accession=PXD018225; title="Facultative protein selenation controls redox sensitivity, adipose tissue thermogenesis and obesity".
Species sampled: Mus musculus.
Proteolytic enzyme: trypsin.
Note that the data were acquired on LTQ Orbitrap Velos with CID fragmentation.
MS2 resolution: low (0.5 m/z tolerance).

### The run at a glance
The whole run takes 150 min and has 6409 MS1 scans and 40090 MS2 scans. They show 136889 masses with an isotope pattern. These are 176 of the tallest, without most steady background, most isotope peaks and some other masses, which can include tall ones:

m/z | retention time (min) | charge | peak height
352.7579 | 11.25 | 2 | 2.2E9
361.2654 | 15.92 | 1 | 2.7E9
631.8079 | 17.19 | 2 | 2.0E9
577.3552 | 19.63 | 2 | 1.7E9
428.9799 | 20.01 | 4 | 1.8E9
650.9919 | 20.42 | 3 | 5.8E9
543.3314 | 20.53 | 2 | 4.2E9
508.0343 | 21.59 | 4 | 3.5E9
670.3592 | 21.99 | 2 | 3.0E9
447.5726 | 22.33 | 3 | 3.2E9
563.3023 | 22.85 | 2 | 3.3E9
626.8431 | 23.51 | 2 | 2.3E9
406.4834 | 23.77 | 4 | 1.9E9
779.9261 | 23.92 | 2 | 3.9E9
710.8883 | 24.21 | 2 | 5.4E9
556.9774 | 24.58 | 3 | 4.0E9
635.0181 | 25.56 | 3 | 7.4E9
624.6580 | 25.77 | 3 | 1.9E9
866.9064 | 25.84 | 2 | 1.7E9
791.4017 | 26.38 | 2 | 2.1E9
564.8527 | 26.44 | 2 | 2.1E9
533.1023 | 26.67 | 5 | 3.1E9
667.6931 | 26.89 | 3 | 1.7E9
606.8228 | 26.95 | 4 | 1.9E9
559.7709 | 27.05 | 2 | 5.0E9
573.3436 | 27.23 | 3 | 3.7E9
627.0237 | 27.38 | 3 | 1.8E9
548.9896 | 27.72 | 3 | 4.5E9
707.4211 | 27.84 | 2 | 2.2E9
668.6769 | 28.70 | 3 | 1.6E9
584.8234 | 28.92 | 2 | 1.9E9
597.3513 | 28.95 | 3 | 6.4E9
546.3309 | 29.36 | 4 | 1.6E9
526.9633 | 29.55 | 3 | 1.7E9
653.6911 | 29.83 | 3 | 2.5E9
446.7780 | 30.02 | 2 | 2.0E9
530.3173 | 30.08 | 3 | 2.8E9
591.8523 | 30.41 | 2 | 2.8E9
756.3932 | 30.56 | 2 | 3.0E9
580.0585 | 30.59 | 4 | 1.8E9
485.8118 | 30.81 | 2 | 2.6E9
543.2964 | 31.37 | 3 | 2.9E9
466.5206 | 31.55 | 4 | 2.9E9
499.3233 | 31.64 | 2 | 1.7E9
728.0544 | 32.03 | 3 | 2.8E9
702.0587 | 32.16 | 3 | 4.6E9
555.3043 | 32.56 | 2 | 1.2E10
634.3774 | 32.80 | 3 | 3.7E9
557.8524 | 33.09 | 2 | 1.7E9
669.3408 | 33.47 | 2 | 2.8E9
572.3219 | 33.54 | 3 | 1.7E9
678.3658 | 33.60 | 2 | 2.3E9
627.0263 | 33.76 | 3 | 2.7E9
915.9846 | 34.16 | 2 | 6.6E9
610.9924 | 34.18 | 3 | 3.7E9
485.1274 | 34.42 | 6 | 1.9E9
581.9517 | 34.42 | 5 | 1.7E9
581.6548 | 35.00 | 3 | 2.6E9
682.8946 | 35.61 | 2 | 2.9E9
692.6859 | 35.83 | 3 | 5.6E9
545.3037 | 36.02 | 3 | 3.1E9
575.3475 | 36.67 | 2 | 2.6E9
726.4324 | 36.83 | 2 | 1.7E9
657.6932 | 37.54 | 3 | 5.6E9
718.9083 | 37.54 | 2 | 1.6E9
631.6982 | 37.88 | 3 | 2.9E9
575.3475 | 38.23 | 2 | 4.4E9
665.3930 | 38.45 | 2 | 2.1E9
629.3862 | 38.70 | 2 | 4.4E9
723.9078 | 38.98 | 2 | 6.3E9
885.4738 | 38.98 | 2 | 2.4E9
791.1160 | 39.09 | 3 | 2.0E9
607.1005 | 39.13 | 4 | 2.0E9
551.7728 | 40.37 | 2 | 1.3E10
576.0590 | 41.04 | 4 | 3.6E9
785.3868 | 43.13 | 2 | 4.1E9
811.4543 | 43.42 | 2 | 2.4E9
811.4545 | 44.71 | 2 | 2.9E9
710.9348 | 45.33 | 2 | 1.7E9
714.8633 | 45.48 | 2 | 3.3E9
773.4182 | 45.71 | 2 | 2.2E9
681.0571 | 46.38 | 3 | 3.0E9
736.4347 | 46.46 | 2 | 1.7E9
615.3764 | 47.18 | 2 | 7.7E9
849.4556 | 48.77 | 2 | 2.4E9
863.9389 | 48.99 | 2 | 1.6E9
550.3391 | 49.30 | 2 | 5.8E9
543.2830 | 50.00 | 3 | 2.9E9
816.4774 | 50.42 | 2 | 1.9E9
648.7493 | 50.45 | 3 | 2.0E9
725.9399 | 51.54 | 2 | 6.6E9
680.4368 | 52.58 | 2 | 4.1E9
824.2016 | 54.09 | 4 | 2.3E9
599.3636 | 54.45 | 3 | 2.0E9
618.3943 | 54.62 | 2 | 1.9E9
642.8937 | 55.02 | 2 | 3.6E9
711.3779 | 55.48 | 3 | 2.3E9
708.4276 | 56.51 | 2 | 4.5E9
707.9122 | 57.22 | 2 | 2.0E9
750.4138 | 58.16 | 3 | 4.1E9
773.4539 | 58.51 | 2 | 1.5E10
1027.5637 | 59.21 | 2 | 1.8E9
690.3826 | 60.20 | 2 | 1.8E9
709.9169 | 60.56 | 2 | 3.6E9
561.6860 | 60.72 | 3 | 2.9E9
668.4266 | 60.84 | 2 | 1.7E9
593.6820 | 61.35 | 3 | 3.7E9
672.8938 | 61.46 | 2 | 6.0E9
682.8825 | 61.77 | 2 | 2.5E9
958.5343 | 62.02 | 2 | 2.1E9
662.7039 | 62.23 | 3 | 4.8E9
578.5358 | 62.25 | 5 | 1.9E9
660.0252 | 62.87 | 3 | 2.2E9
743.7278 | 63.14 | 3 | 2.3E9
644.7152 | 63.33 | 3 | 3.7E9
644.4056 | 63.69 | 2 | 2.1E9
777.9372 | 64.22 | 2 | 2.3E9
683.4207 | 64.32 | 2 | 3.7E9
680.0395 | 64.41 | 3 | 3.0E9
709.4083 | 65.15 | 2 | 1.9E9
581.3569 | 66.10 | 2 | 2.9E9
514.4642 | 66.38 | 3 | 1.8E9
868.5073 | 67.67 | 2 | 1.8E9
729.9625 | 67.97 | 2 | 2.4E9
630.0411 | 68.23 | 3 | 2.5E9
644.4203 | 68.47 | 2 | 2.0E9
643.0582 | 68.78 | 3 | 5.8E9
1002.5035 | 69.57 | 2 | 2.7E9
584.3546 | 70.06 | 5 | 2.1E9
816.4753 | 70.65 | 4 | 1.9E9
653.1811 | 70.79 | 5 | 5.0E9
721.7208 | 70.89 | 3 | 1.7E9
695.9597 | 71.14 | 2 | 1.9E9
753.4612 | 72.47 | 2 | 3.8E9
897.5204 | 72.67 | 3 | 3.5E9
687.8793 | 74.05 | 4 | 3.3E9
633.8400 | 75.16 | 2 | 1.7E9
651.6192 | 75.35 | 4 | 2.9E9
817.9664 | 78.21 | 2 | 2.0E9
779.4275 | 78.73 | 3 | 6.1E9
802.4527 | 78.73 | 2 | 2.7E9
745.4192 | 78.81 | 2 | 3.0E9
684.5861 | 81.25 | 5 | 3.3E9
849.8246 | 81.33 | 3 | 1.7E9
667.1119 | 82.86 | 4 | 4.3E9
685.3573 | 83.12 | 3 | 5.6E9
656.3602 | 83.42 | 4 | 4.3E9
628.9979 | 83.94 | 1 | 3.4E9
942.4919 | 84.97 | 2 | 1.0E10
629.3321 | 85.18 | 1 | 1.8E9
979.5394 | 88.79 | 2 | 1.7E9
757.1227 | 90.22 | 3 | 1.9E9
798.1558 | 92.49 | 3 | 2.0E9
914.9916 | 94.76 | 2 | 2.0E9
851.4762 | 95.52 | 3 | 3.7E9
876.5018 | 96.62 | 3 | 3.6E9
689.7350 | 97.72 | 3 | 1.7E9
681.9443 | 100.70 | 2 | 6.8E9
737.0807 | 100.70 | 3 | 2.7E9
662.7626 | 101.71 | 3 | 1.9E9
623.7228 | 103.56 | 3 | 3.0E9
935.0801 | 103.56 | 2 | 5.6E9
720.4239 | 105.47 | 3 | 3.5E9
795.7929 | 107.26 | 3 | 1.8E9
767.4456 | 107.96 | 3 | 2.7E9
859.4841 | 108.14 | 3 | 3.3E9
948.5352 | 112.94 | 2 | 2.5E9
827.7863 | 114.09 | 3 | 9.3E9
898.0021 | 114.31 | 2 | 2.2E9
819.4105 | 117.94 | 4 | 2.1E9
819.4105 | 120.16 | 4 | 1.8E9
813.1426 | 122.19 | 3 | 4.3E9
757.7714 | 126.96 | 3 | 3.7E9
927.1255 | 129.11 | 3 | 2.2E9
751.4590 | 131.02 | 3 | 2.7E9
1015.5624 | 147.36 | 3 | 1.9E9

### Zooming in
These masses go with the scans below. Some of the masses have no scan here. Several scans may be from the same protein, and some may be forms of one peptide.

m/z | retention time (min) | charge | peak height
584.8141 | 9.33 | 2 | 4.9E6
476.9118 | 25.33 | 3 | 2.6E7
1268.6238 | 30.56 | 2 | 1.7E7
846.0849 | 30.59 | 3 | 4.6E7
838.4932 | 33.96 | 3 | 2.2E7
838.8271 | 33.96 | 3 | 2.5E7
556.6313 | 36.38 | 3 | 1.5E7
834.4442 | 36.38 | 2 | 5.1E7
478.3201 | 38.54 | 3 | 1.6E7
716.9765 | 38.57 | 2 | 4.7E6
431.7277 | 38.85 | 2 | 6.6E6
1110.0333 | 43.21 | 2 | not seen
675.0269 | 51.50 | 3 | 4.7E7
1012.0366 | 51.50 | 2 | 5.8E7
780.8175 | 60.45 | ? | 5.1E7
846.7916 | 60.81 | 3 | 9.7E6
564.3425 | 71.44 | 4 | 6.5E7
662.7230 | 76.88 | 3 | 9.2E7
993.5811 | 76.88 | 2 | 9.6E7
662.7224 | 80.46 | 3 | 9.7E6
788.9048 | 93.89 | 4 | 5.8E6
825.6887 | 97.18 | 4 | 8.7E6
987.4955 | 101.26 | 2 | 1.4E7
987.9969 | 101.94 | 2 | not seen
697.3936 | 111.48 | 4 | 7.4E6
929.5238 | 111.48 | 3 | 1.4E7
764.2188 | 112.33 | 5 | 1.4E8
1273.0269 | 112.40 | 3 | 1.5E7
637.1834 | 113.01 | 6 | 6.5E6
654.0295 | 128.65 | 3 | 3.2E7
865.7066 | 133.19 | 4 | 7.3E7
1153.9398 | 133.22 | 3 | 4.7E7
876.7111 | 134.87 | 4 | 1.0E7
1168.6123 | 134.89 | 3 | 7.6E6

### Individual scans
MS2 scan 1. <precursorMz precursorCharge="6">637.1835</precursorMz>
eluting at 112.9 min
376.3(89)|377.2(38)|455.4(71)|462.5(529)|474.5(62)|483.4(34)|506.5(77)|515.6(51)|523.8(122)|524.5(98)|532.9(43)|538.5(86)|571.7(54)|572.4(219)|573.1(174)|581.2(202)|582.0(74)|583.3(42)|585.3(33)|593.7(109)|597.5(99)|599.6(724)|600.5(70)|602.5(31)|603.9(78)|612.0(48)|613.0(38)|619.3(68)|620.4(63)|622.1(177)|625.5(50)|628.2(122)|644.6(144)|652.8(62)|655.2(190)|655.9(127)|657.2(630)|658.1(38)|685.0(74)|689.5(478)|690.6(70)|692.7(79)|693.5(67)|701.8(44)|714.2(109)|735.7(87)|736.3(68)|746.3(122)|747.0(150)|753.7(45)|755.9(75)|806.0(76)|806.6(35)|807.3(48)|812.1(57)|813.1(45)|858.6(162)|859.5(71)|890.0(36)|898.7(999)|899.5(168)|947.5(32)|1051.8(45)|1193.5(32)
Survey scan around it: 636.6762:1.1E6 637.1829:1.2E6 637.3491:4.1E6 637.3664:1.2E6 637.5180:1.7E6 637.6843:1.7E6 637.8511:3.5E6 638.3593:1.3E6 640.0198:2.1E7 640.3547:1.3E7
Assignment: [+229.1629]-YLWDASVEPDPEK[+229.1629]IPSFPPDLGFPERK[+229.1629] picked at isotope +1
Est. probability: 60%
Next best: other (confidence 40%)
From: NADH dehydrogenase [ubiquinone] 1 beta subcomplex subunit 7 (Ndufb7, Q9CR61), if the peptide is right
Fragment matches:
y1 376.3
b2 506.5
y7²⁺ 538.5
b8²⁺ 597.5
y9²⁺ 644.6
b4 807.3
y13²⁺ 858.6
b6-H2O 947.5
b14²⁺ 1051.8
b8 1193.5

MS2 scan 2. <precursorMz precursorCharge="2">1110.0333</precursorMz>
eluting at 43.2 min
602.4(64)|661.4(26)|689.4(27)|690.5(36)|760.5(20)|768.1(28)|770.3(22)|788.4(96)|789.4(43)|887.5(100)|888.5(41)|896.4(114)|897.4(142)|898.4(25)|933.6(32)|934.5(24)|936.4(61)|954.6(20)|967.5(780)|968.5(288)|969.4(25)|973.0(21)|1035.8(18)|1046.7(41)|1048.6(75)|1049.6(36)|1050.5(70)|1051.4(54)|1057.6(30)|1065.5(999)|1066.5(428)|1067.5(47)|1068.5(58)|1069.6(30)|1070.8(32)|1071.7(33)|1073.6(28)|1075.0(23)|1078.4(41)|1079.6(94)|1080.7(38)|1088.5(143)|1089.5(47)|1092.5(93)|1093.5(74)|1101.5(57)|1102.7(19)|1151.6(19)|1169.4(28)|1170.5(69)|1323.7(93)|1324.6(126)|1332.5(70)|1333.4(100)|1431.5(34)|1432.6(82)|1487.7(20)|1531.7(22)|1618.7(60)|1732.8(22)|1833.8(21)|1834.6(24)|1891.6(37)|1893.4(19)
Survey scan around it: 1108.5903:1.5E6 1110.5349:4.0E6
Assignment: [+229.1629]-VGSESVVYTGDYNMTPDR
Est. probability: 90%
From: Integrator complex subunit 11 (Ints11, Q9CWS4)
Fragment matches:
b4 602.4
a5 661.4
b5 689.4
a6 760.5
b6 788.4
b6 13C 789.4
b7 887.5
b7 13C 888.5
y7 896.4
y9 1068.5
y9 13C 1069.6
y10 1169.4
b11 1323.7
y11 1332.5
y12 1431.5
y16 1833.8
y16 13C 1834.6

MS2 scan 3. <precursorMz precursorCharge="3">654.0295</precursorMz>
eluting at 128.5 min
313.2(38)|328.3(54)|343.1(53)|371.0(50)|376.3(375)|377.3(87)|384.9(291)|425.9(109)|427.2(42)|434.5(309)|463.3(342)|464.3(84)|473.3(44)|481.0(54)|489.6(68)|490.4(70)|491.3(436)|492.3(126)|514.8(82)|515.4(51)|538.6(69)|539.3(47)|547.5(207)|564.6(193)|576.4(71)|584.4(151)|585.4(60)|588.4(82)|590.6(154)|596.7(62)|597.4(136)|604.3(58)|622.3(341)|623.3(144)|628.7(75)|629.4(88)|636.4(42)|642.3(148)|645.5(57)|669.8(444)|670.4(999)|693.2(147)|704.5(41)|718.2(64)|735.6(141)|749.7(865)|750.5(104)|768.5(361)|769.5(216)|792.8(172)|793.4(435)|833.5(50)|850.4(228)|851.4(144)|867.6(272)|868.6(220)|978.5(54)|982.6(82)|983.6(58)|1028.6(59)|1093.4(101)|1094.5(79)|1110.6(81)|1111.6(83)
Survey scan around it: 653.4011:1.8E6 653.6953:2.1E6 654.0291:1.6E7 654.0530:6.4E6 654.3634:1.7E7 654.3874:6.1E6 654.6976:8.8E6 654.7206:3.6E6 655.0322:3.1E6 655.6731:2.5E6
Assignment: [+229.1629]-LLQAIVDQC[+125.0477]MDK[+229.1629]
Est. probability: 99%
From: Serine palmitoyltransferase 1 (Sptlc1, O35704)
Fragment matches:
b1 343.1
y1 376.3
y1 13C 377.3
b5²⁺ 384.9
b6²⁺ 434.5
y2-H2O 473.3
y2 491.3
y2 13C 492.3
y6²⁺ 547.5
b3 584.4
b3 13C 585.4
y7²⁺ 596.7
y3-H2O 604.3
y3 622.3
y3 13C 623.3
b9²⁺ 669.8
b10²⁺ 735.6
b5 768.5
b5 13C 769.5
b11²⁺ 792.8
y4 850.4
y4 13C 851.4
b6 867.6
y5 978.5
b7 982.6
b7 13C 983.6
y6 1093.4
y6 13C 1094.5
b8 1110.6

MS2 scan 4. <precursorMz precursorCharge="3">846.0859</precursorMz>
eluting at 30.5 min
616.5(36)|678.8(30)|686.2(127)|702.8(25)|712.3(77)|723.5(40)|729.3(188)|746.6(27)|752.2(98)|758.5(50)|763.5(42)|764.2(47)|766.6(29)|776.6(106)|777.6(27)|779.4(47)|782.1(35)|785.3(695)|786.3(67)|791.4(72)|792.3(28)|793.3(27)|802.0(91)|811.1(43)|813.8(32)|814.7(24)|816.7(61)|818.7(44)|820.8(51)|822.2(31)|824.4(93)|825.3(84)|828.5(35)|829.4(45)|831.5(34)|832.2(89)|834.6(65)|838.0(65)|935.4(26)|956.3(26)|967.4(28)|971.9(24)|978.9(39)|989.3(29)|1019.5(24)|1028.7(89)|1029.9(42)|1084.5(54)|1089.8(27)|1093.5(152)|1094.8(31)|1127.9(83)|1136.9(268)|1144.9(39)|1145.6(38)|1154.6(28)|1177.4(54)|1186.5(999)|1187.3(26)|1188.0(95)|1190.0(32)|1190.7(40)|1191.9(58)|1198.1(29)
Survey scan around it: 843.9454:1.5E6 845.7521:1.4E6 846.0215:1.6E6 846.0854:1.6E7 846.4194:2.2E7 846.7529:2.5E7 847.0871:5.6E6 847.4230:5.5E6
Assignment: [+229.1629]-QYQGPTGDSSATFEK[+229.1629]ESVM[+15.9949]
Est. probability: 85%
Next best: other (confidence 15%)
From: Neutral amino acid transporter B(0) (Slc1a5, P51912)
Fragment matches:
b13-H2O²⁺ 776.6
b13²⁺ 785.3
b15²⁺ 1028.7
b16²⁺ 1093.5
b17-H2O²⁺ or b17-NH3²⁺ 1127.9
b17²⁺ 1136.9
b18²⁺ 1186.5

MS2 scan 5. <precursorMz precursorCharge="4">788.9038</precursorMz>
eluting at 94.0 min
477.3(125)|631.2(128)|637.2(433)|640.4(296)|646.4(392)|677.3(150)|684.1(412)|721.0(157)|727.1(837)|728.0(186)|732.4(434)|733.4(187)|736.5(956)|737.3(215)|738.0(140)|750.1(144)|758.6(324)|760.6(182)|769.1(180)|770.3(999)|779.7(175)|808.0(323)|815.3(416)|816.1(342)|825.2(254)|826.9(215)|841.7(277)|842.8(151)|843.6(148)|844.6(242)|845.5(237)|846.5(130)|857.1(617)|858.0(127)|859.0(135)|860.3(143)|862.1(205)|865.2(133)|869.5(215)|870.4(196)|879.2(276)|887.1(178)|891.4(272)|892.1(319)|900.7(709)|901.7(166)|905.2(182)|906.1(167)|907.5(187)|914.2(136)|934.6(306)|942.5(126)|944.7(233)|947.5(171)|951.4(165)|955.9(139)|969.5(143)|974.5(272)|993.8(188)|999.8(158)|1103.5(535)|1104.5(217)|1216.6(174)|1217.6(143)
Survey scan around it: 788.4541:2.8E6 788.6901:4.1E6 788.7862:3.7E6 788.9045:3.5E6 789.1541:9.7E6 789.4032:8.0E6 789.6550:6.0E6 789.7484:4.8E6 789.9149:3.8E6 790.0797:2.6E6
Assignment: [+229.1629]-GEQPPFRPSMDLQSHLEELGQLMQR
Est. probability: 99%
From: Atrial natriuretic peptide receptor 1 (Npr1, P18293)
Fragment matches:
b15³⁺ 646.4
b16³⁺ 684.1
y12²⁺ 721.0
b17³⁺ 727.1
y6 732.4
y6 13C 733.4
b11²⁺ 736.5
b18³⁺ 770.3
b19³⁺ 808.0
y14²⁺ 841.7
b13²⁺ 857.1
b14²⁺ 900.7
y8 974.5
y9 1103.5
y9 13C 1104.5
y10 1216.6
y10 13C 1217.6

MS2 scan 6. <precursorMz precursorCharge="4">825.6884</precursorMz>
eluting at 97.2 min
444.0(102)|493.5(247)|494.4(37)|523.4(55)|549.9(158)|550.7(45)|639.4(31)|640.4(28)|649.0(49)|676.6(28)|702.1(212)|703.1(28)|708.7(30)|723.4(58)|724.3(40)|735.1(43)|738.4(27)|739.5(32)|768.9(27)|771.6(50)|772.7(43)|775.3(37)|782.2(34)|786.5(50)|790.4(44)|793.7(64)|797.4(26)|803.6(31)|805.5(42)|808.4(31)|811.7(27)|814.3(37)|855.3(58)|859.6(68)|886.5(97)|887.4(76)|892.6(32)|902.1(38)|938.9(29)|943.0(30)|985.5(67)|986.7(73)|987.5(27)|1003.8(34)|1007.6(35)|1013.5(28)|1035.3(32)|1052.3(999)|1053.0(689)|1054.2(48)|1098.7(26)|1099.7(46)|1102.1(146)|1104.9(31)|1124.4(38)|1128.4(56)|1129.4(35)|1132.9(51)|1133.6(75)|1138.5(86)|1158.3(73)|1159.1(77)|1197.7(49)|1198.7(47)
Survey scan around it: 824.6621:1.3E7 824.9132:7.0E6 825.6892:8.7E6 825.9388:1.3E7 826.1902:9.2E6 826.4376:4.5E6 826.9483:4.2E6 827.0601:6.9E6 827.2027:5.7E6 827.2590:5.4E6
Assignment: [+229.1629]-LPPGEYVLVPSTFEPHK[+229.1629]DGDFC[+125.0477]IR
Est. probability: 90%
From: Calpain-2 catalytic subunit (Capn2, O08529)
Fragment matches:
b6²⁺ 444.0
b7²⁺ 493.5
b8²⁺ 549.9
y15³⁺ 702.1
b5 723.4
b6 886.5
b7 985.5
y15²⁺ 1052.3
b8 1098.7
b9 1197.7
b9 13C 1198.7

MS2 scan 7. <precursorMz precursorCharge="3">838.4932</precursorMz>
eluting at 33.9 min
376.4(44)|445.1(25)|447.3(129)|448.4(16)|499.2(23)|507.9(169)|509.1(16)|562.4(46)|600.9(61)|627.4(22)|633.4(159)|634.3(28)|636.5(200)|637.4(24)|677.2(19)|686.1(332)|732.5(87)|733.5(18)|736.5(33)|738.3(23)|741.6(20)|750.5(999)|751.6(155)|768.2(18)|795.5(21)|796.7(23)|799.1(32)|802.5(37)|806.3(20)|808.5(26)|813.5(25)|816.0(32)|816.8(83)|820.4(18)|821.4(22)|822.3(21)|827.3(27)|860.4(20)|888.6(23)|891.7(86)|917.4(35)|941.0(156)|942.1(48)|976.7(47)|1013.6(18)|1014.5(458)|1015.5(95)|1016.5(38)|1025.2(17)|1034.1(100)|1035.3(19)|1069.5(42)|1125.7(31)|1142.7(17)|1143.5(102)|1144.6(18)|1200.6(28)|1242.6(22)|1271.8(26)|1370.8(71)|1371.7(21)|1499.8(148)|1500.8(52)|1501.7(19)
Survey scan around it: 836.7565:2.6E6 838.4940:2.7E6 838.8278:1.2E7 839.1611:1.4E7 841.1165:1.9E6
Assignment: [+229.1629]-K[+229.1629]TLSPTNAVEPGQVADAK[+229.1629]
Est. probability: 99%
From: EMILIN-2 (Emilin2, Q8K482)
Fragment matches:
y1 376.4
b4²⁺ 445.1
y2 447.3
y2 13C 448.4
y8²⁺ 507.9
y3 562.4
b7²⁺ 600.9
y4 633.4
y4 13C 634.3
b8²⁺ 636.5
b9²⁺ 686.1
y5 732.5
y5 13C 733.5
b10²⁺ 750.5
b11²⁺ 799.1
y14²⁺ 813.5
b4 888.6
b13²⁺ 891.7
y7 917.4
b14²⁺ 941.0
b15²⁺ 976.7
y8 1014.5
y8 13C 1015.5
b16²⁺ 1034.1
y9-H2O 1125.7
y9 1143.5
y9 13C 1144.6
b7 1200.6
y10 1242.6
b8 1271.8
b9 1370.8
b9 13C 1371.7
b10 1499.8
b10 13C 1500.8

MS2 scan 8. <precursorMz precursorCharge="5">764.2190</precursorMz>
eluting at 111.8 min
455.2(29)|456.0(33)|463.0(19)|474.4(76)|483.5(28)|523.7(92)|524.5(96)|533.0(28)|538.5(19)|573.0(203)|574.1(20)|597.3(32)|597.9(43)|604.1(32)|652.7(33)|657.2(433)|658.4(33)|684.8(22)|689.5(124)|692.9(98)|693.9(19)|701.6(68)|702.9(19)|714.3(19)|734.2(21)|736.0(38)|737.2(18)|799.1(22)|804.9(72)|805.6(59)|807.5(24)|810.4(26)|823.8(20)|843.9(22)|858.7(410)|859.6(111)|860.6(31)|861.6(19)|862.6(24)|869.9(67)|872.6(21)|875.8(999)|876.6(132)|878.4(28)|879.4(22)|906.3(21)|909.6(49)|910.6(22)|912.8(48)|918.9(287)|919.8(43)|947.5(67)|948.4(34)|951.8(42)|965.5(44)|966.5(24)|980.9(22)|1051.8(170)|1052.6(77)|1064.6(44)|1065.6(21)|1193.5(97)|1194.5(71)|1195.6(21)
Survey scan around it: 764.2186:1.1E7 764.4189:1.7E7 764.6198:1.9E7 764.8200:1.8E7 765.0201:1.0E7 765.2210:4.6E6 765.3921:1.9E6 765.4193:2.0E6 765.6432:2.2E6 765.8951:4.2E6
Assignment: [+229.1629]-YLWDASVEPDPEK[+229.1629]IPSFPPDLGFPERK[+229.1629]
Est. probability: 90%
From: NADH dehydrogenase [ubiquinone] 1 beta subcomplex subunit 7 (Ndufb7, Q9CR61)
Fragment matches:
y13³⁺ 573.0
y10²⁺ 692.9
b4 807.5
y13²⁺ 858.7
y19³⁺ 875.8
b5 878.4
y20³⁺ 918.9
b6-H2O 947.5
b6-H2O 13C 948.4
b6 965.5
b6 13C 966.5
b14²⁺ 1051.8
b7 1064.6
b7 13C 1065.6
b8 1193.5
b8 13C 1194.5

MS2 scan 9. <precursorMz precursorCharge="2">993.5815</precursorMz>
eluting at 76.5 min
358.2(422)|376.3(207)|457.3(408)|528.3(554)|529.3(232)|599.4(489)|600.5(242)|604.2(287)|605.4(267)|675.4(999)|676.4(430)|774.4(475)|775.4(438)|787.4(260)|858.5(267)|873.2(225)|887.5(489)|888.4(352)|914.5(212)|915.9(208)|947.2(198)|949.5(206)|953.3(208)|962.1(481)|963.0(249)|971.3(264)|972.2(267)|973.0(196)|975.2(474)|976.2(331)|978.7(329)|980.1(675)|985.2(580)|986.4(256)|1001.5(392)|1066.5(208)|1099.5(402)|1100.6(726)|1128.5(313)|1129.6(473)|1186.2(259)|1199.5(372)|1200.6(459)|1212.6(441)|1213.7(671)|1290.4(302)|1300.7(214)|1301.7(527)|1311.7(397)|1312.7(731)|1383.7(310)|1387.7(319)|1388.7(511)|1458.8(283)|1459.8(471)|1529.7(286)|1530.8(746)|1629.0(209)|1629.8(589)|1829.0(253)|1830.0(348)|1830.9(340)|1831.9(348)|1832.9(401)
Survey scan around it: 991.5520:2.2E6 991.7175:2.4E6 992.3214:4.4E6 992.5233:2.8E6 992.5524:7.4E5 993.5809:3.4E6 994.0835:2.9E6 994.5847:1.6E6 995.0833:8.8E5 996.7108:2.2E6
Assignment: [+229.1629]-QVAASTAQLLVAC[+125.0477]K[+229.1629]
Est. probability: 99%
From: Talin-1 (Tln1, P26039) (or a close relative)
Fragment matches:
b1 358.2
y1 376.3
b2 457.3
b3 528.3
b3 13C 529.3
b4 599.4
y2 604.2
y3 675.4
y3 13C 676.4
y4 774.4
b6 787.4
b7 858.5
y5 887.5
y5 13C 888.4
b8 986.4
b9 1099.5
y7 1128.5
y8 1199.5
b10 1212.6
y9 1300.7
b11 1311.7
y10 1387.7
y11 1458.8
y12 1529.7
y13 1629.0

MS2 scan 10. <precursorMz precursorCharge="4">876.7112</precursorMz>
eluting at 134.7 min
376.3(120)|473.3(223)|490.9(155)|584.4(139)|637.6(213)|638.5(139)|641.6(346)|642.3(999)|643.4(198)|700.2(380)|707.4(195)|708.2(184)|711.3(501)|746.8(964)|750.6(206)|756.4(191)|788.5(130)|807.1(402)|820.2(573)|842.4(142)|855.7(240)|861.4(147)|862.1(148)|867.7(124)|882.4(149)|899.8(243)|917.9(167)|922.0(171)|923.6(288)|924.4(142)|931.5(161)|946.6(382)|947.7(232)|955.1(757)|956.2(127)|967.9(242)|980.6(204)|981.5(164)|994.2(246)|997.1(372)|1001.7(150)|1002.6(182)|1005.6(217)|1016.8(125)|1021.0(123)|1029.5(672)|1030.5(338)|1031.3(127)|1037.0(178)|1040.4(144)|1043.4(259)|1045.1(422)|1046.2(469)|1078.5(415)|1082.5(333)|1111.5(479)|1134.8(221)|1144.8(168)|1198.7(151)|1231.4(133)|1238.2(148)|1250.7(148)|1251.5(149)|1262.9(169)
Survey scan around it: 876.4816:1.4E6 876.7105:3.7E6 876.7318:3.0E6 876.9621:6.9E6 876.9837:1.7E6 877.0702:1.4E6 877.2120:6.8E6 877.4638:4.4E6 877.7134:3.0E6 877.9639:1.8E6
Assignment: [+229.1629]-FPNYMFPSQGITPQGQIAGFIGPAIPQNQR
Est. probability: 90%
From: Inactive tyrosine-protein kinase transmembrane receptor ROR1 (Ror1, Q9Z139)
Fragment matches:
y9²⁺ 490.9
y5 642.3
y5 13C 643.4
b5 882.4
y8 923.6
y18²⁺ 946.6
y9 980.6
y19²⁺ 997.1
b6 1029.5
b6 13C 1030.5
y21²⁺ 1082.5
y24²⁺ 1238.2
b21²⁺ 1262.9

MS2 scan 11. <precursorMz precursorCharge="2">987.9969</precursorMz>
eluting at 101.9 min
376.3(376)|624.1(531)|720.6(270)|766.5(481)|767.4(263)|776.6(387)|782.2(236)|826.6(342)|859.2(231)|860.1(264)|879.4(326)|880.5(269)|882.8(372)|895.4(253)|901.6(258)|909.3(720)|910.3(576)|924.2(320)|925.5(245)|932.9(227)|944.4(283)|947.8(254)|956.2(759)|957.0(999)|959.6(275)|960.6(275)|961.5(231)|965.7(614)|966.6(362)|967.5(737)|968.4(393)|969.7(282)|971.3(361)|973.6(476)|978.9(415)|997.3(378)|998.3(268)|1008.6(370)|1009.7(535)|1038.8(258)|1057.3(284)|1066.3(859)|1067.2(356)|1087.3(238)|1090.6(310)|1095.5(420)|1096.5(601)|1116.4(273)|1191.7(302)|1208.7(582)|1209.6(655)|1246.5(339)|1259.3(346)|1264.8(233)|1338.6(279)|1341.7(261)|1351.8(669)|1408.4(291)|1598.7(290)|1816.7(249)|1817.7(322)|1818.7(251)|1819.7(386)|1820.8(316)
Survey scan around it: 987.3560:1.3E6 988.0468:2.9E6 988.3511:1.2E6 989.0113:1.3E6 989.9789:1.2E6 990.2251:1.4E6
Assignment: [+229.1629]-FMEELGEC[+125.0477]TFGK[+229.1629] picked at isotope +1
Est. probability: 70%
Next best: other (confidence 30%)
From: Inactive tyrosine-protein kinase transmembrane receptor ROR1 (Ror1, Q9Z139), if the peptide is right
Fragment matches:
y1 376.3
b4 766.5
b4 13C 767.4
b5 879.4
y5 909.3
prec-H2O²⁺ 978.9
y6 1038.8
y7 1095.5
y8 1208.7
b11 1598.7

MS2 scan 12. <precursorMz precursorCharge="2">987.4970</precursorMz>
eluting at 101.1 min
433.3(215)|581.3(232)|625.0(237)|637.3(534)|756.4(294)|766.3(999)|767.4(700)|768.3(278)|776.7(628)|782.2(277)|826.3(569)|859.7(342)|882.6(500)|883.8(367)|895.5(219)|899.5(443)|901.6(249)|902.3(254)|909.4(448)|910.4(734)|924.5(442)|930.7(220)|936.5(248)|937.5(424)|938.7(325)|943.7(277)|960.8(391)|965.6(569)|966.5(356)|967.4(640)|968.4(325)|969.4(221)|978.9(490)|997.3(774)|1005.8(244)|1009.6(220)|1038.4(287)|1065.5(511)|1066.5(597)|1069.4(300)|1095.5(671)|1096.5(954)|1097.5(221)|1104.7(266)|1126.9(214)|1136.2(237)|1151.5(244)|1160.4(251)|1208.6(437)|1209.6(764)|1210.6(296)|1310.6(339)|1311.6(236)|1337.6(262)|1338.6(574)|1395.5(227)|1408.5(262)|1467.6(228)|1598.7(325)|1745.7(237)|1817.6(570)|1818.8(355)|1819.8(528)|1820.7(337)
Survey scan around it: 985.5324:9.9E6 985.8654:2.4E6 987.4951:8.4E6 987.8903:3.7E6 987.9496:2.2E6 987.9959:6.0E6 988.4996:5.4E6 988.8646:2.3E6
Assignment: [+229.1629]-FMEELGEC[+125.0477]TFGK[+229.1629]
Est. probability: 99%
From: Inactive tyrosine-protein kinase transmembrane receptor ROR1 (Ror1, Q9Z139)
Fragment matches:
y2 433.3
b3 637.3
b4 766.3
y5 909.4
b6 936.5
y6 1038.4
b7 1065.5
y7 1095.5
y8 1208.6
y9 1337.6
b11 1598.7

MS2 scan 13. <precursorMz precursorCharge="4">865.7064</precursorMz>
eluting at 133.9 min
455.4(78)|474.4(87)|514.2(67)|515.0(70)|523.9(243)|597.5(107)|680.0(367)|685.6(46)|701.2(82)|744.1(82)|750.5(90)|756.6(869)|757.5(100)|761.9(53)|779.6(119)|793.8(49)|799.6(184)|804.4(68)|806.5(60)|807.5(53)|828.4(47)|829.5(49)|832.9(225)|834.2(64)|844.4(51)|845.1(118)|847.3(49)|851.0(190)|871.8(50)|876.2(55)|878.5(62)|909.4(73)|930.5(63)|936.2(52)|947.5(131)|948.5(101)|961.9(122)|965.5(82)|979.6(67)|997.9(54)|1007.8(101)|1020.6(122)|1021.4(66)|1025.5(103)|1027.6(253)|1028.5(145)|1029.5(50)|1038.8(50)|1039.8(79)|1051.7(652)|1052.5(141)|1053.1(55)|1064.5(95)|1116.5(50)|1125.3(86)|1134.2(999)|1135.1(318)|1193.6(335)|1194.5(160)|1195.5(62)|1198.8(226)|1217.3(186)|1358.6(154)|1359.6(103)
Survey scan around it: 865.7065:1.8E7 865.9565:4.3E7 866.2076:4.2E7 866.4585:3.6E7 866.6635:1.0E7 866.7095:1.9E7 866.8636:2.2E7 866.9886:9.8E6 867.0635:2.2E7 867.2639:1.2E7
Relative to scan 8, this peptide measures about 357.26 Da lighter. The peaks in common include scan 8's b5, b6, b7, b8 and b14²⁺. Shifted by that mass, divided by the ion's charge: scan 8's y10²⁺ to 514.2 (y9²⁺ here), y13²⁺ to 680.0 (y12²⁺ here), y19³⁺ to 756.6 (y18³⁺ here), y20³⁺ to 799.6 (y19³⁺ here).
Assignment: [+229.1629]-YLWDASVEPDPEK[+229.1629]IPSFPPDLGFPER
Est. probability: 90%
From: NADH dehydrogenase [ubiquinone] 1 beta subcomplex subunit 7 (Ndufb7, Q9CR61)
Fragment matches:
y9²⁺ 514.2
y12²⁺ 680.0
y18³⁺ 756.6
y19³⁺ 799.6
b5 878.5
y8 930.5
b6-H2O 947.5
b6-H2O 13C 948.5
b6 965.5
y9 1027.6
y9 13C 1028.5
b14²⁺ 1051.7
b7 1064.5
y18²⁺ 1134.2
b8 1193.6
b8 13C 1194.5
y19²⁺ 1198.8
b17²⁺ 1217.3
y12 1358.6
y12 13C 1359.6

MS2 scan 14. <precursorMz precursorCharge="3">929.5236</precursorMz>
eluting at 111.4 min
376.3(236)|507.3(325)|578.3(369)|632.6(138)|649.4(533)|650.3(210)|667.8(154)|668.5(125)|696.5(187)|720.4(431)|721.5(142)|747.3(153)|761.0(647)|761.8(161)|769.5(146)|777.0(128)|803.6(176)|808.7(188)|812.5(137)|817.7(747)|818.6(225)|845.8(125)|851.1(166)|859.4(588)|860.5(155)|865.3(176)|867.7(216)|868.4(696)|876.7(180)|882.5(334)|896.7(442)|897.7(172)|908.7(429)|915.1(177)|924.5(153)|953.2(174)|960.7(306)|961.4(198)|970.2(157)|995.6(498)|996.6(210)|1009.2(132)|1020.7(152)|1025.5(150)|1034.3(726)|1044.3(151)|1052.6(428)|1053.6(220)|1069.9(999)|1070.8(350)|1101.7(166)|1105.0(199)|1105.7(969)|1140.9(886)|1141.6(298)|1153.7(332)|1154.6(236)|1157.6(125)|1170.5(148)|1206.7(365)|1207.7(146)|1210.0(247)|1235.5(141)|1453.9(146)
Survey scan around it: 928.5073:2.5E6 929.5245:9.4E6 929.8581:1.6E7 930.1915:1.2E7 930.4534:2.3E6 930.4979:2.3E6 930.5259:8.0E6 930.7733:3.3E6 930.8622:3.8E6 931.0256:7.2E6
Assignment: [+229.1629]-VVGFHLLGPNAGEITQGFAAAMK[+229.1629]
Est. probability: 99%
From: Thioredoxin reductase 3 (Txnrd3, Q99MD6)
Fragment matches:
y1 376.3
y2 507.3
y3 578.3
b10²⁺ 632.6
y4 649.4
y4 13C 650.3
b11²⁺ 667.8
b12²⁺ 696.5
y5 720.4
y5 13C 721.5
b13²⁺ 761.0
b5 769.5
b14²⁺ 817.7
y15²⁺ or b15²⁺ 868.4
b6 882.5
y16²⁺ 896.7
y7 924.5
y17²⁺ 953.2
b17²⁺ 960.7
b7 995.6
b7 13C 996.6
b18-NH3²⁺ or b18-H2O²⁺ 1025.5
b18²⁺ 1034.3
y8 or b8 1052.6
b19²⁺ 1069.9
b20²⁺ 1105.0
b21²⁺ 1140.9
y9 1153.7
y9 13C 1154.6

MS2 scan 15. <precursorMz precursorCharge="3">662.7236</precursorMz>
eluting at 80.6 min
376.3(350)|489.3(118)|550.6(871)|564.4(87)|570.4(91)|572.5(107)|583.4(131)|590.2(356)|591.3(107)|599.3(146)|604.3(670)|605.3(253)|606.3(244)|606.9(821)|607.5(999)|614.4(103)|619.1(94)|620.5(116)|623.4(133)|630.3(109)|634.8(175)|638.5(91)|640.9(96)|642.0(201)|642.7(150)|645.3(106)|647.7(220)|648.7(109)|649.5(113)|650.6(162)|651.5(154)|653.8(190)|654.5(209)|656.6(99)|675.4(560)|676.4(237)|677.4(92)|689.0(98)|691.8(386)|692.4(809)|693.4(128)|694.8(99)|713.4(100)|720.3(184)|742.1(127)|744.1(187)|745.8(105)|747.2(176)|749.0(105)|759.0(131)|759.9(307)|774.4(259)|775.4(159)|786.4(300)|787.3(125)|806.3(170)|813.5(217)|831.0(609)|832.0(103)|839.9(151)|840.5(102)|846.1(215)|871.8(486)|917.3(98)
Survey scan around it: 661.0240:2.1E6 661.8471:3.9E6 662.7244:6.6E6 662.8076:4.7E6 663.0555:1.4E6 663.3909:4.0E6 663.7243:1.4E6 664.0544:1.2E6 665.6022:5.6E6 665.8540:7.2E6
Same neutral mass as scan 9, at another charge, but 4 min later. Recurring here: scan 9's b4, y1, y2, y3 and y4.
Assignment: [+229.1629]-QVAASTAQLLVAC[+125.0477]K[+229.1629]
Est. probability: 99%
From: Talin-1 (Tln1, P26039) (or a close relative)
Fragment matches:
y1 376.3
b9²⁺ 550.6
b4 599.3
y2 604.3
y2 13C 605.3
b10²⁺ 606.9
y3 675.4
y3 13C 676.4
b12²⁺ 691.8
y4 774.4
y4 13C 775.4

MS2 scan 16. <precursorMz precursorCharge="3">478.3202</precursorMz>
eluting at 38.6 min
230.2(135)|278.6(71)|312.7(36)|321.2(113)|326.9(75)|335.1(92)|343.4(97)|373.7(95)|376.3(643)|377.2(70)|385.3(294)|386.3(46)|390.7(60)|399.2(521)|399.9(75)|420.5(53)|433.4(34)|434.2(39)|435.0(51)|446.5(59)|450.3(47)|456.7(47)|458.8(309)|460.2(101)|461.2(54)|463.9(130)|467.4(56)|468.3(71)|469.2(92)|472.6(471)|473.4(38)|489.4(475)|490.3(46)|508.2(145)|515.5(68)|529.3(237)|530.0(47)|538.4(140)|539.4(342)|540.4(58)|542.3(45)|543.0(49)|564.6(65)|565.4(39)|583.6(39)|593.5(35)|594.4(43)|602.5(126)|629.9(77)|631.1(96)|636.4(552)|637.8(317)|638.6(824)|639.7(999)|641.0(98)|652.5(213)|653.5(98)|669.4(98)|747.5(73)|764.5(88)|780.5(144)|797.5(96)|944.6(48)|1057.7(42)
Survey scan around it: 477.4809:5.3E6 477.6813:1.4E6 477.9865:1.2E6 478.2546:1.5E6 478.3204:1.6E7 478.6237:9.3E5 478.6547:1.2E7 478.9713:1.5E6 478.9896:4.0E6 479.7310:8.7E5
Assignment: [+229.1629]-RVAIQFLK[+229.1629]
Est. probability: 99%
From: Sphingosine-1-phosphate lyase 1 (Sgpl1, Q8R0X7)
Fragment matches:
b3²⁺ 278.6
b4²⁺ 335.1
y1 376.3
y1 13C 377.2
b5²⁺ 399.2
b6-H2O²⁺ 463.9
b2-H2O 467.4
b2-NH3 468.3
y2 489.4
y2 13C 490.3
b7²⁺ 529.3
b3-H2O 538.4
b3-NH3 539.4
b3-NH3 13C 540.4
y3 636.4
b4-NH3 652.5
b4-NH3 13C 653.5
b4 669.4
y4 764.5
b5 797.5
b6 944.6
b7 1057.7

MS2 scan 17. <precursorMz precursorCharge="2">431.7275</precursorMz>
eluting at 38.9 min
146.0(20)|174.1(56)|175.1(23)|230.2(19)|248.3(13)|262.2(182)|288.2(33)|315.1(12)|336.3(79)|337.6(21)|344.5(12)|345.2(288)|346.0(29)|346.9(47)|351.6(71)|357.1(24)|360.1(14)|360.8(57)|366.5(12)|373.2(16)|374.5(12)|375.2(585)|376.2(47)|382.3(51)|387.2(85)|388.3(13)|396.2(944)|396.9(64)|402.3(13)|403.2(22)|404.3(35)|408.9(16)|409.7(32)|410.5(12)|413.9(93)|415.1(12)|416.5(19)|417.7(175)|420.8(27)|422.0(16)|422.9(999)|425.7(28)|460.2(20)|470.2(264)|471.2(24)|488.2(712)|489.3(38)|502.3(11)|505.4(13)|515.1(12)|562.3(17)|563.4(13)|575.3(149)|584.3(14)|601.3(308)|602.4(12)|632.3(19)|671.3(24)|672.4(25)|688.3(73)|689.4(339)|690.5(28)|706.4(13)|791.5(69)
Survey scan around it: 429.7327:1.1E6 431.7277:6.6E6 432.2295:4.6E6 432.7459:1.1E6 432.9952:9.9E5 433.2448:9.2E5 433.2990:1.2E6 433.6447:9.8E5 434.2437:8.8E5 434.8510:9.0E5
Assignment: [+42.0106]-MNSLLSR
Est. probability: 99%
From: Adipocyte-related X-chromosome expressed sequence 1 (Arxes1, C0HK79)
Fragment matches:
b1 174.1
y1 175.1
y2 262.2
y6²⁺ 345.2
b3-H2O 357.1
y3 375.2
y3 13C 376.2
prec-H2O²⁺ 422.9
b4-H2O 470.2
y4 or b4 488.2
y5 575.3
b5 601.3
b5 13C 602.4
y6-NH3 672.4
b6 688.3
y6 689.4
y6 13C 690.5

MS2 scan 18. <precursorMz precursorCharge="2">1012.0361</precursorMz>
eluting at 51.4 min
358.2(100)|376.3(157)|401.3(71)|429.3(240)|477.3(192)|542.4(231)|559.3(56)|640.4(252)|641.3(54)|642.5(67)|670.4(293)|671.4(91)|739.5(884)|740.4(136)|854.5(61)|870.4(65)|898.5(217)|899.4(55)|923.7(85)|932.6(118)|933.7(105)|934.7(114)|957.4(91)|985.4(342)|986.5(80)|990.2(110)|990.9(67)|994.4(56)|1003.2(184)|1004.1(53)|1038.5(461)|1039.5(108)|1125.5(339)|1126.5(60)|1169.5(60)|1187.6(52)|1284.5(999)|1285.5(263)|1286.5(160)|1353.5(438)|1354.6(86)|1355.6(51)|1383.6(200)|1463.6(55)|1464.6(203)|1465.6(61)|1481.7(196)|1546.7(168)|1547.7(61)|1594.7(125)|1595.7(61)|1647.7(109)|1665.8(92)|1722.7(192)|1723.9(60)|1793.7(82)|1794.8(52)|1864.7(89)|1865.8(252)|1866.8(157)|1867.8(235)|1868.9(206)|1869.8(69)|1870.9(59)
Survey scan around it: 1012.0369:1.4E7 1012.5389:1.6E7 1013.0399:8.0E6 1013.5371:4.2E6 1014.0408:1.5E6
Assignment: [+229.1629]-AGALQC[+125.0477]SPSDVYTK[+229.1629]
Est. probability: 99%
From: Talin-1 (Tln1, P26039)
Fragment matches:
b2 358.2
y1 376.3
a3 401.3
b3 429.3
y2 477.3
b4 542.4
y3 640.4
y3 13C 641.3
a5 642.5
b5 670.4
b5 13C 671.4
y4 739.5
y4 13C 740.4
y5 854.5
a6 870.4
b6 898.5
b6 13C 899.4
b7 985.4
b7 13C 986.5
prec-H2O²⁺ 1003.2
y7 1038.5
y7 13C 1039.5
y8 1125.5
y8 13C 1126.5
b9 1169.5
b10 1284.5
b10 13C 1285.5
y9 1353.5
y9 13C 1354.6
b11 1383.6
y10-H2O 1463.6
y10-NH3 1464.6
y10-NH3 13C 1465.6
y10 1481.7
b12 1546.7
b12 13C 1547.7
y11 1594.7
y11 13C 1595.7
b13 1647.7
y12 1665.8
y13 1722.7
y13 13C 1723.9

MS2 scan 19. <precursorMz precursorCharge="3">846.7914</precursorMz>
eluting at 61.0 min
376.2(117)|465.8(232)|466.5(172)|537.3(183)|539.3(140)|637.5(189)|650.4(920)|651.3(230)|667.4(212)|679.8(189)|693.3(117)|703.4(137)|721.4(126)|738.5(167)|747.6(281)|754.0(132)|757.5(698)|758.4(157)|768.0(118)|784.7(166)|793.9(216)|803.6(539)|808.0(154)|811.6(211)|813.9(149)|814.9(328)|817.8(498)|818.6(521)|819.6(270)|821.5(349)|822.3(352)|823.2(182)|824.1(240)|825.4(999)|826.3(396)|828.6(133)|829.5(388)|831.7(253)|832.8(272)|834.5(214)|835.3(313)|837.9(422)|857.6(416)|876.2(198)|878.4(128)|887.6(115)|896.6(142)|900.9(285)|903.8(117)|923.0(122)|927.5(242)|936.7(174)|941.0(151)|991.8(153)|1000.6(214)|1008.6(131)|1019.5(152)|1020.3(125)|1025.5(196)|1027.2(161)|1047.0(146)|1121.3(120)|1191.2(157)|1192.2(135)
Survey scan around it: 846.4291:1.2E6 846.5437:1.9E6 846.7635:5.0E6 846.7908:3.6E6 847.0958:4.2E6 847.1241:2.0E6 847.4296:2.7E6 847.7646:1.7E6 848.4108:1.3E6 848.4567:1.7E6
Assignment: [+229.1629]-DK[+229.1629]LDNC[+125.0477]LQEASAQYK[+229.1629]
Est. probability: 99%
From: GH3 domain-containing protein (Ghdc, Q99J23)
Fragment matches:
y1 376.2
b4²⁺ 465.8
y2 539.3
y3 667.4
b7²⁺ 693.3
y4-NH3 721.4
y4 738.5
b8²⁺ 757.5
b9²⁺ 822.3
y5 825.4
y5 13C 826.3
b10²⁺ 857.6
y6 896.6
b11²⁺ 900.9
b12²⁺ 936.7
b13²⁺ 1000.6
y7 1025.5

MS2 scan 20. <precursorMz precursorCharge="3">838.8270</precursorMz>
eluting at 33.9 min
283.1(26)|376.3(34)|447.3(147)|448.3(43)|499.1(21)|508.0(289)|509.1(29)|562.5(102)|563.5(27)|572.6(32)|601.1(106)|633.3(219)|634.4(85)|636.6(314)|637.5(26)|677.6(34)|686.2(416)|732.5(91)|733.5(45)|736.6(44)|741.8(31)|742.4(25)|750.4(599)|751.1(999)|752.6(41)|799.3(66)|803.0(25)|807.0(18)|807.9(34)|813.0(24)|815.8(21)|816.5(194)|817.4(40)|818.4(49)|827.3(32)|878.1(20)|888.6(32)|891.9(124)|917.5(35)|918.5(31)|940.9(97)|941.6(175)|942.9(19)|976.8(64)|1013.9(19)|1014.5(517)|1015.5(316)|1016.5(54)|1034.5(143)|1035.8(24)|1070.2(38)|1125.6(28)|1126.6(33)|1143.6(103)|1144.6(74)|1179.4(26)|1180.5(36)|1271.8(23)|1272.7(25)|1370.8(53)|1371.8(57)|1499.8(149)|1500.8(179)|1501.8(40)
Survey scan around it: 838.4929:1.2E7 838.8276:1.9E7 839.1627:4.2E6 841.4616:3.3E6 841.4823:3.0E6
Assignment: [+229.1629]-K[+229.1629]TLSPTNAVEPGQVADAK[+229.1629] picked at isotope +1
Est. probability: 95%
From: EMILIN-2 (Emilin2, Q8K482)
Fragment matches:
y1 376.3
y2 447.3
y2 13C 448.3
y8²⁺ 508.0
y3 562.5
y3 13C 563.5
y9²⁺ 572.6
b7²⁺ 601.1
y4 633.3
y4 13C 634.4
b8²⁺ 636.6
b9²⁺ 686.2
y5 732.5
y5 13C 733.5
b10²⁺ 750.4
b4 888.6
b13²⁺ 891.9
y7 917.5
b14²⁺ 940.9
y8 1014.5
y8 13C 1015.5
b16²⁺ 1034.5
y9-H2O 1125.6
y9-NH3 1126.6
y9 1143.6
y9 13C 1144.6
b8 1271.8
b9 1370.8
b9 13C 1371.8
b10 1499.8

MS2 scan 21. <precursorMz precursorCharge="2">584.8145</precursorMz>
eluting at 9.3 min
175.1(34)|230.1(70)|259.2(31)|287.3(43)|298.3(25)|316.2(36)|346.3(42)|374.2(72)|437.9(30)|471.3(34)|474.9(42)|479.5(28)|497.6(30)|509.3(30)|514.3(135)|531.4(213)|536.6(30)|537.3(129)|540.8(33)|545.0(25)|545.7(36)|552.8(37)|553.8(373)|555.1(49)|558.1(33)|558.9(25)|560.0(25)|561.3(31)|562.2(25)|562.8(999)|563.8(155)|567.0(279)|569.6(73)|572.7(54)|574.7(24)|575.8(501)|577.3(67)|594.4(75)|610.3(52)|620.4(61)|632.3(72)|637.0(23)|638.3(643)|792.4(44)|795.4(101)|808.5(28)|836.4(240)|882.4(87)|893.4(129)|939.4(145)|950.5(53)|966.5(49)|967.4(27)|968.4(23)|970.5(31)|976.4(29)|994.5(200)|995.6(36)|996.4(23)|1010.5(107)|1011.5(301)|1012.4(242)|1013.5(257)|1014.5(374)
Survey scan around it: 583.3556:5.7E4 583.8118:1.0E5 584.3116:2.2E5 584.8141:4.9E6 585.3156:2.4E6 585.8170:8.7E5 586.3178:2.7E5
Assignment: [+229.1629]-GSYTPTGTR
Est. probability: 99%
From: Delta-sarcoglycan (Sgcd, P82347)
Fragment matches:
y1 175.1
b1 287.3
y3-NH3 316.2
a2 346.3
b2 374.2
a3 509.3
y5-NH3 514.3
y5 531.4
b3 537.3
prec-H2O²⁺ 575.8
a4 610.3
b4-H2O 620.4
y6 632.3
b4 638.3
y7 795.4
a6 808.5
b6 836.4
y8 882.4
b7 893.4
a8 966.5
b8-H2O 976.4
b8 994.5
b8 13C 995.6

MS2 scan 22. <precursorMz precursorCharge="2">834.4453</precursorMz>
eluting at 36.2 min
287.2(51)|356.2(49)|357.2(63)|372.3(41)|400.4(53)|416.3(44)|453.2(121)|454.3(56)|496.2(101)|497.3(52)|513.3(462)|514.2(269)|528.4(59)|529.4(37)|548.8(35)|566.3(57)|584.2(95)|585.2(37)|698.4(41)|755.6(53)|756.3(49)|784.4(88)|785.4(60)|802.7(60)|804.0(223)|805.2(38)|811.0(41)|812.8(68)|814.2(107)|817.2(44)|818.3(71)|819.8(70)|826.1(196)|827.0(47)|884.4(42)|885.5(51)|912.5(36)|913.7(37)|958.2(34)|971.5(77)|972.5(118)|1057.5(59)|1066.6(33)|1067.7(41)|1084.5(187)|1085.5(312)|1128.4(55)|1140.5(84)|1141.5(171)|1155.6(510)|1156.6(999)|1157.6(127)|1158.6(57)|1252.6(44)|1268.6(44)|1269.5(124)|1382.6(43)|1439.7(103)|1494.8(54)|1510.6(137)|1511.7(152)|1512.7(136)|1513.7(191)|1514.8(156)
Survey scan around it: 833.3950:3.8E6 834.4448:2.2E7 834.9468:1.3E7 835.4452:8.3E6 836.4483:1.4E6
Assignment: [+229.1629]-GLQC[+125.0477]QSLAPPSGR
Est. probability: 99%
From: Putative ribosome-binding factor A, mitochondrial (Rbfa, Q6P3B9)
Fragment matches:
b1 287.2
a2 372.3
b2 400.4
y4 416.3
y5-NH3 496.2
y5 513.3
b3 528.4
y6-H2O 566.3
y6 584.2
y6 13C 585.2
b4 756.3
y8 784.4
b5 884.4
y9 912.5
b6 971.5
b7-H2O 1066.6
b7 1084.5
y10 1140.5
b8 1155.6
b9 1252.6
y11 1268.6

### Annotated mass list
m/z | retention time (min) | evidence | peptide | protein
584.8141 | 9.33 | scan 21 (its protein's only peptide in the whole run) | [+229.1629]-GSYTPTGTR | Sgcd (rests on one peptide)
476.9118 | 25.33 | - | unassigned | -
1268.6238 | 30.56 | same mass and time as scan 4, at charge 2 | [+229.1629]-QYQGPTGDSSATFEK[+229.1629]ESVM[+15.9949] | Slc1a5
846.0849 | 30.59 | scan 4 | [+229.1629]-QYQGPTGDSSATFEK[+229.1629]ESVM[+15.9949] | Slc1a5
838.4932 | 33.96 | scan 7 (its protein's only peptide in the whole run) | [+229.1629]-K[+229.1629]TLSPTNAVEPGQVADAK[+229.1629] | Emilin2 (rests on one peptide)
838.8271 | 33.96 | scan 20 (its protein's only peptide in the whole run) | [+229.1629]-K[+229.1629]TLSPTNAVEPGQVADAK[+229.1629] picked at isotope +1 | Emilin2 (rests on one peptide)
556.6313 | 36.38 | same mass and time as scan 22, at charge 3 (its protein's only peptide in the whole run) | [+229.1629]-GLQC[+125.0477]QSLAPPSGR | Rbfa (rests on one peptide)
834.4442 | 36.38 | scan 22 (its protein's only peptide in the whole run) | [+229.1629]-GLQC[+125.0477]QSLAPPSGR | Rbfa (rests on one peptide)
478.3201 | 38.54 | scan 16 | [+229.1629]-RVAIQFLK[+229.1629] | Sgpl1
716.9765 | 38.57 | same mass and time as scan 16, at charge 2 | [+229.1629]-RVAIQFLK[+229.1629] | Sgpl1
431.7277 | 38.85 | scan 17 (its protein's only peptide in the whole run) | [+42.0106]-MNSLLSR | Arxes1 (rests on one peptide)
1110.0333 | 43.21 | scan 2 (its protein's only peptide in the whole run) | [+229.1629]-VGSESVVYTGDYNMTPDR | Ints11 (rests on one peptide)
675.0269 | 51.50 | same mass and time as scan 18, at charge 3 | [+229.1629]-AGALQC[+125.0477]SPSDVYTK[+229.1629] | Tln1
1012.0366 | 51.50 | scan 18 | [+229.1629]-AGALQC[+125.0477]SPSDVYTK[+229.1629] | Tln1
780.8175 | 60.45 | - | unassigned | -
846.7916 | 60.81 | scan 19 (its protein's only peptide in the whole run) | [+229.1629]-DK[+229.1629]LDNC[+125.0477]LQEASAQYK[+229.1629] | Ghdc (rests on one peptide)
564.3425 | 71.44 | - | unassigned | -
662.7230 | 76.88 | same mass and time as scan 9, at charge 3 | [+229.1629]-QVAASTAQLLVAC[+125.0477]K[+229.1629] | Tln1 (or a close relative)
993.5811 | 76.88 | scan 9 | [+229.1629]-QVAASTAQLLVAC[+125.0477]K[+229.1629] | Tln1 (or a close relative)
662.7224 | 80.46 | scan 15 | [+229.1629]-QVAASTAQLLVAC[+125.0477]K[+229.1629] | Tln1 (or a close relative)
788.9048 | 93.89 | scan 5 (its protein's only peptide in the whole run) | [+229.1629]-GEQPPFRPSMDLQSHLEELGQLMQR | Npr1 (rests on one peptide)
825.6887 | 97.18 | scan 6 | [+229.1629]-LPPGEYVLVPSTFEPHK[+229.1629]DGDFC[+125.0477]IR | Capn2
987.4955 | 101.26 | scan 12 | [+229.1629]-FMEELGEC[+125.0477]TFGK[+229.1629] | Ror1
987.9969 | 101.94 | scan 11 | [+229.1629]-FMEELGEC[+125.0477]TFGK[+229.1629] picked at isotope +1 (uncertain) | Ror1, if the peptide is right
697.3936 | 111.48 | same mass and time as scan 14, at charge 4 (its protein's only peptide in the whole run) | [+229.1629]-VVGFHLLGPNAGEITQGFAAAMK[+229.1629] | Txnrd3 (rests on one peptide)
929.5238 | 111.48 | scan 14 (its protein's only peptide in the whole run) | [+229.1629]-VVGFHLLGPNAGEITQGFAAAMK[+229.1629] | Txnrd3 (rests on one peptide)
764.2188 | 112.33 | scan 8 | [+229.1629]-YLWDASVEPDPEK[+229.1629]IPSFPPDLGFPERK[+229.1629] | Ndufb7
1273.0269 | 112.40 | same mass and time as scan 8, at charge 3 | [+229.1629]-YLWDASVEPDPEK[+229.1629]IPSFPPDLGFPERK[+229.1629] | Ndufb7
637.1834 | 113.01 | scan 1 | [+229.1629]-YLWDASVEPDPEK[+229.1629]IPSFPPDLGFPERK[+229.1629] picked at isotope +1 (uncertain) | Ndufb7, if the peptide is right
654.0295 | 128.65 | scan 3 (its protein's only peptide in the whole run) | [+229.1629]-LLQAIVDQC[+125.0477]MDK[+229.1629] | Sptlc1 (rests on one peptide)
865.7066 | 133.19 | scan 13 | [+229.1629]-YLWDASVEPDPEK[+229.1629]IPSFPPDLGFPER | Ndufb7
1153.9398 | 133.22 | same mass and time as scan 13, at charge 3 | [+229.1629]-YLWDASVEPDPEK[+229.1629]IPSFPPDLGFPER | Ndufb7
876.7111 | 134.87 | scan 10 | [+229.1629]-FPNYMFPSQGITPQGQIAGFIGPAIPQNQR | Ror1
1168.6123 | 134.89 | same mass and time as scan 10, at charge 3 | [+229.1629]-FPNYMFPSQGITPQGQIAGFIGPAIPQNQR | Ror1

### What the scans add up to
- Scans 8 and 13: 2 peptides of NADH dehydrogenase [ubiquinone] 1 beta subcomplex subunit 7 (Ndufb7, Q9CR61). These scans cover residues 9-35 of its 137 residues. Scan 1 may belong here too.
- Scans 9, 15 and 18: 2 peptides of Talin-1 (Tln1, P26039). These scans cover residues 1934-1947 and 2430-2443 of its 2541 residues. 1 of the peptides could also come from a close relative.
- Scans 10 and 12: 2 peptides of Inactive tyrosine-protein kinase transmembrane receptor ROR1 (Ror1, Q9Z139). These scans cover residues 475-486 and 786-815 of its 937 residues. Scan 11 may belong here too.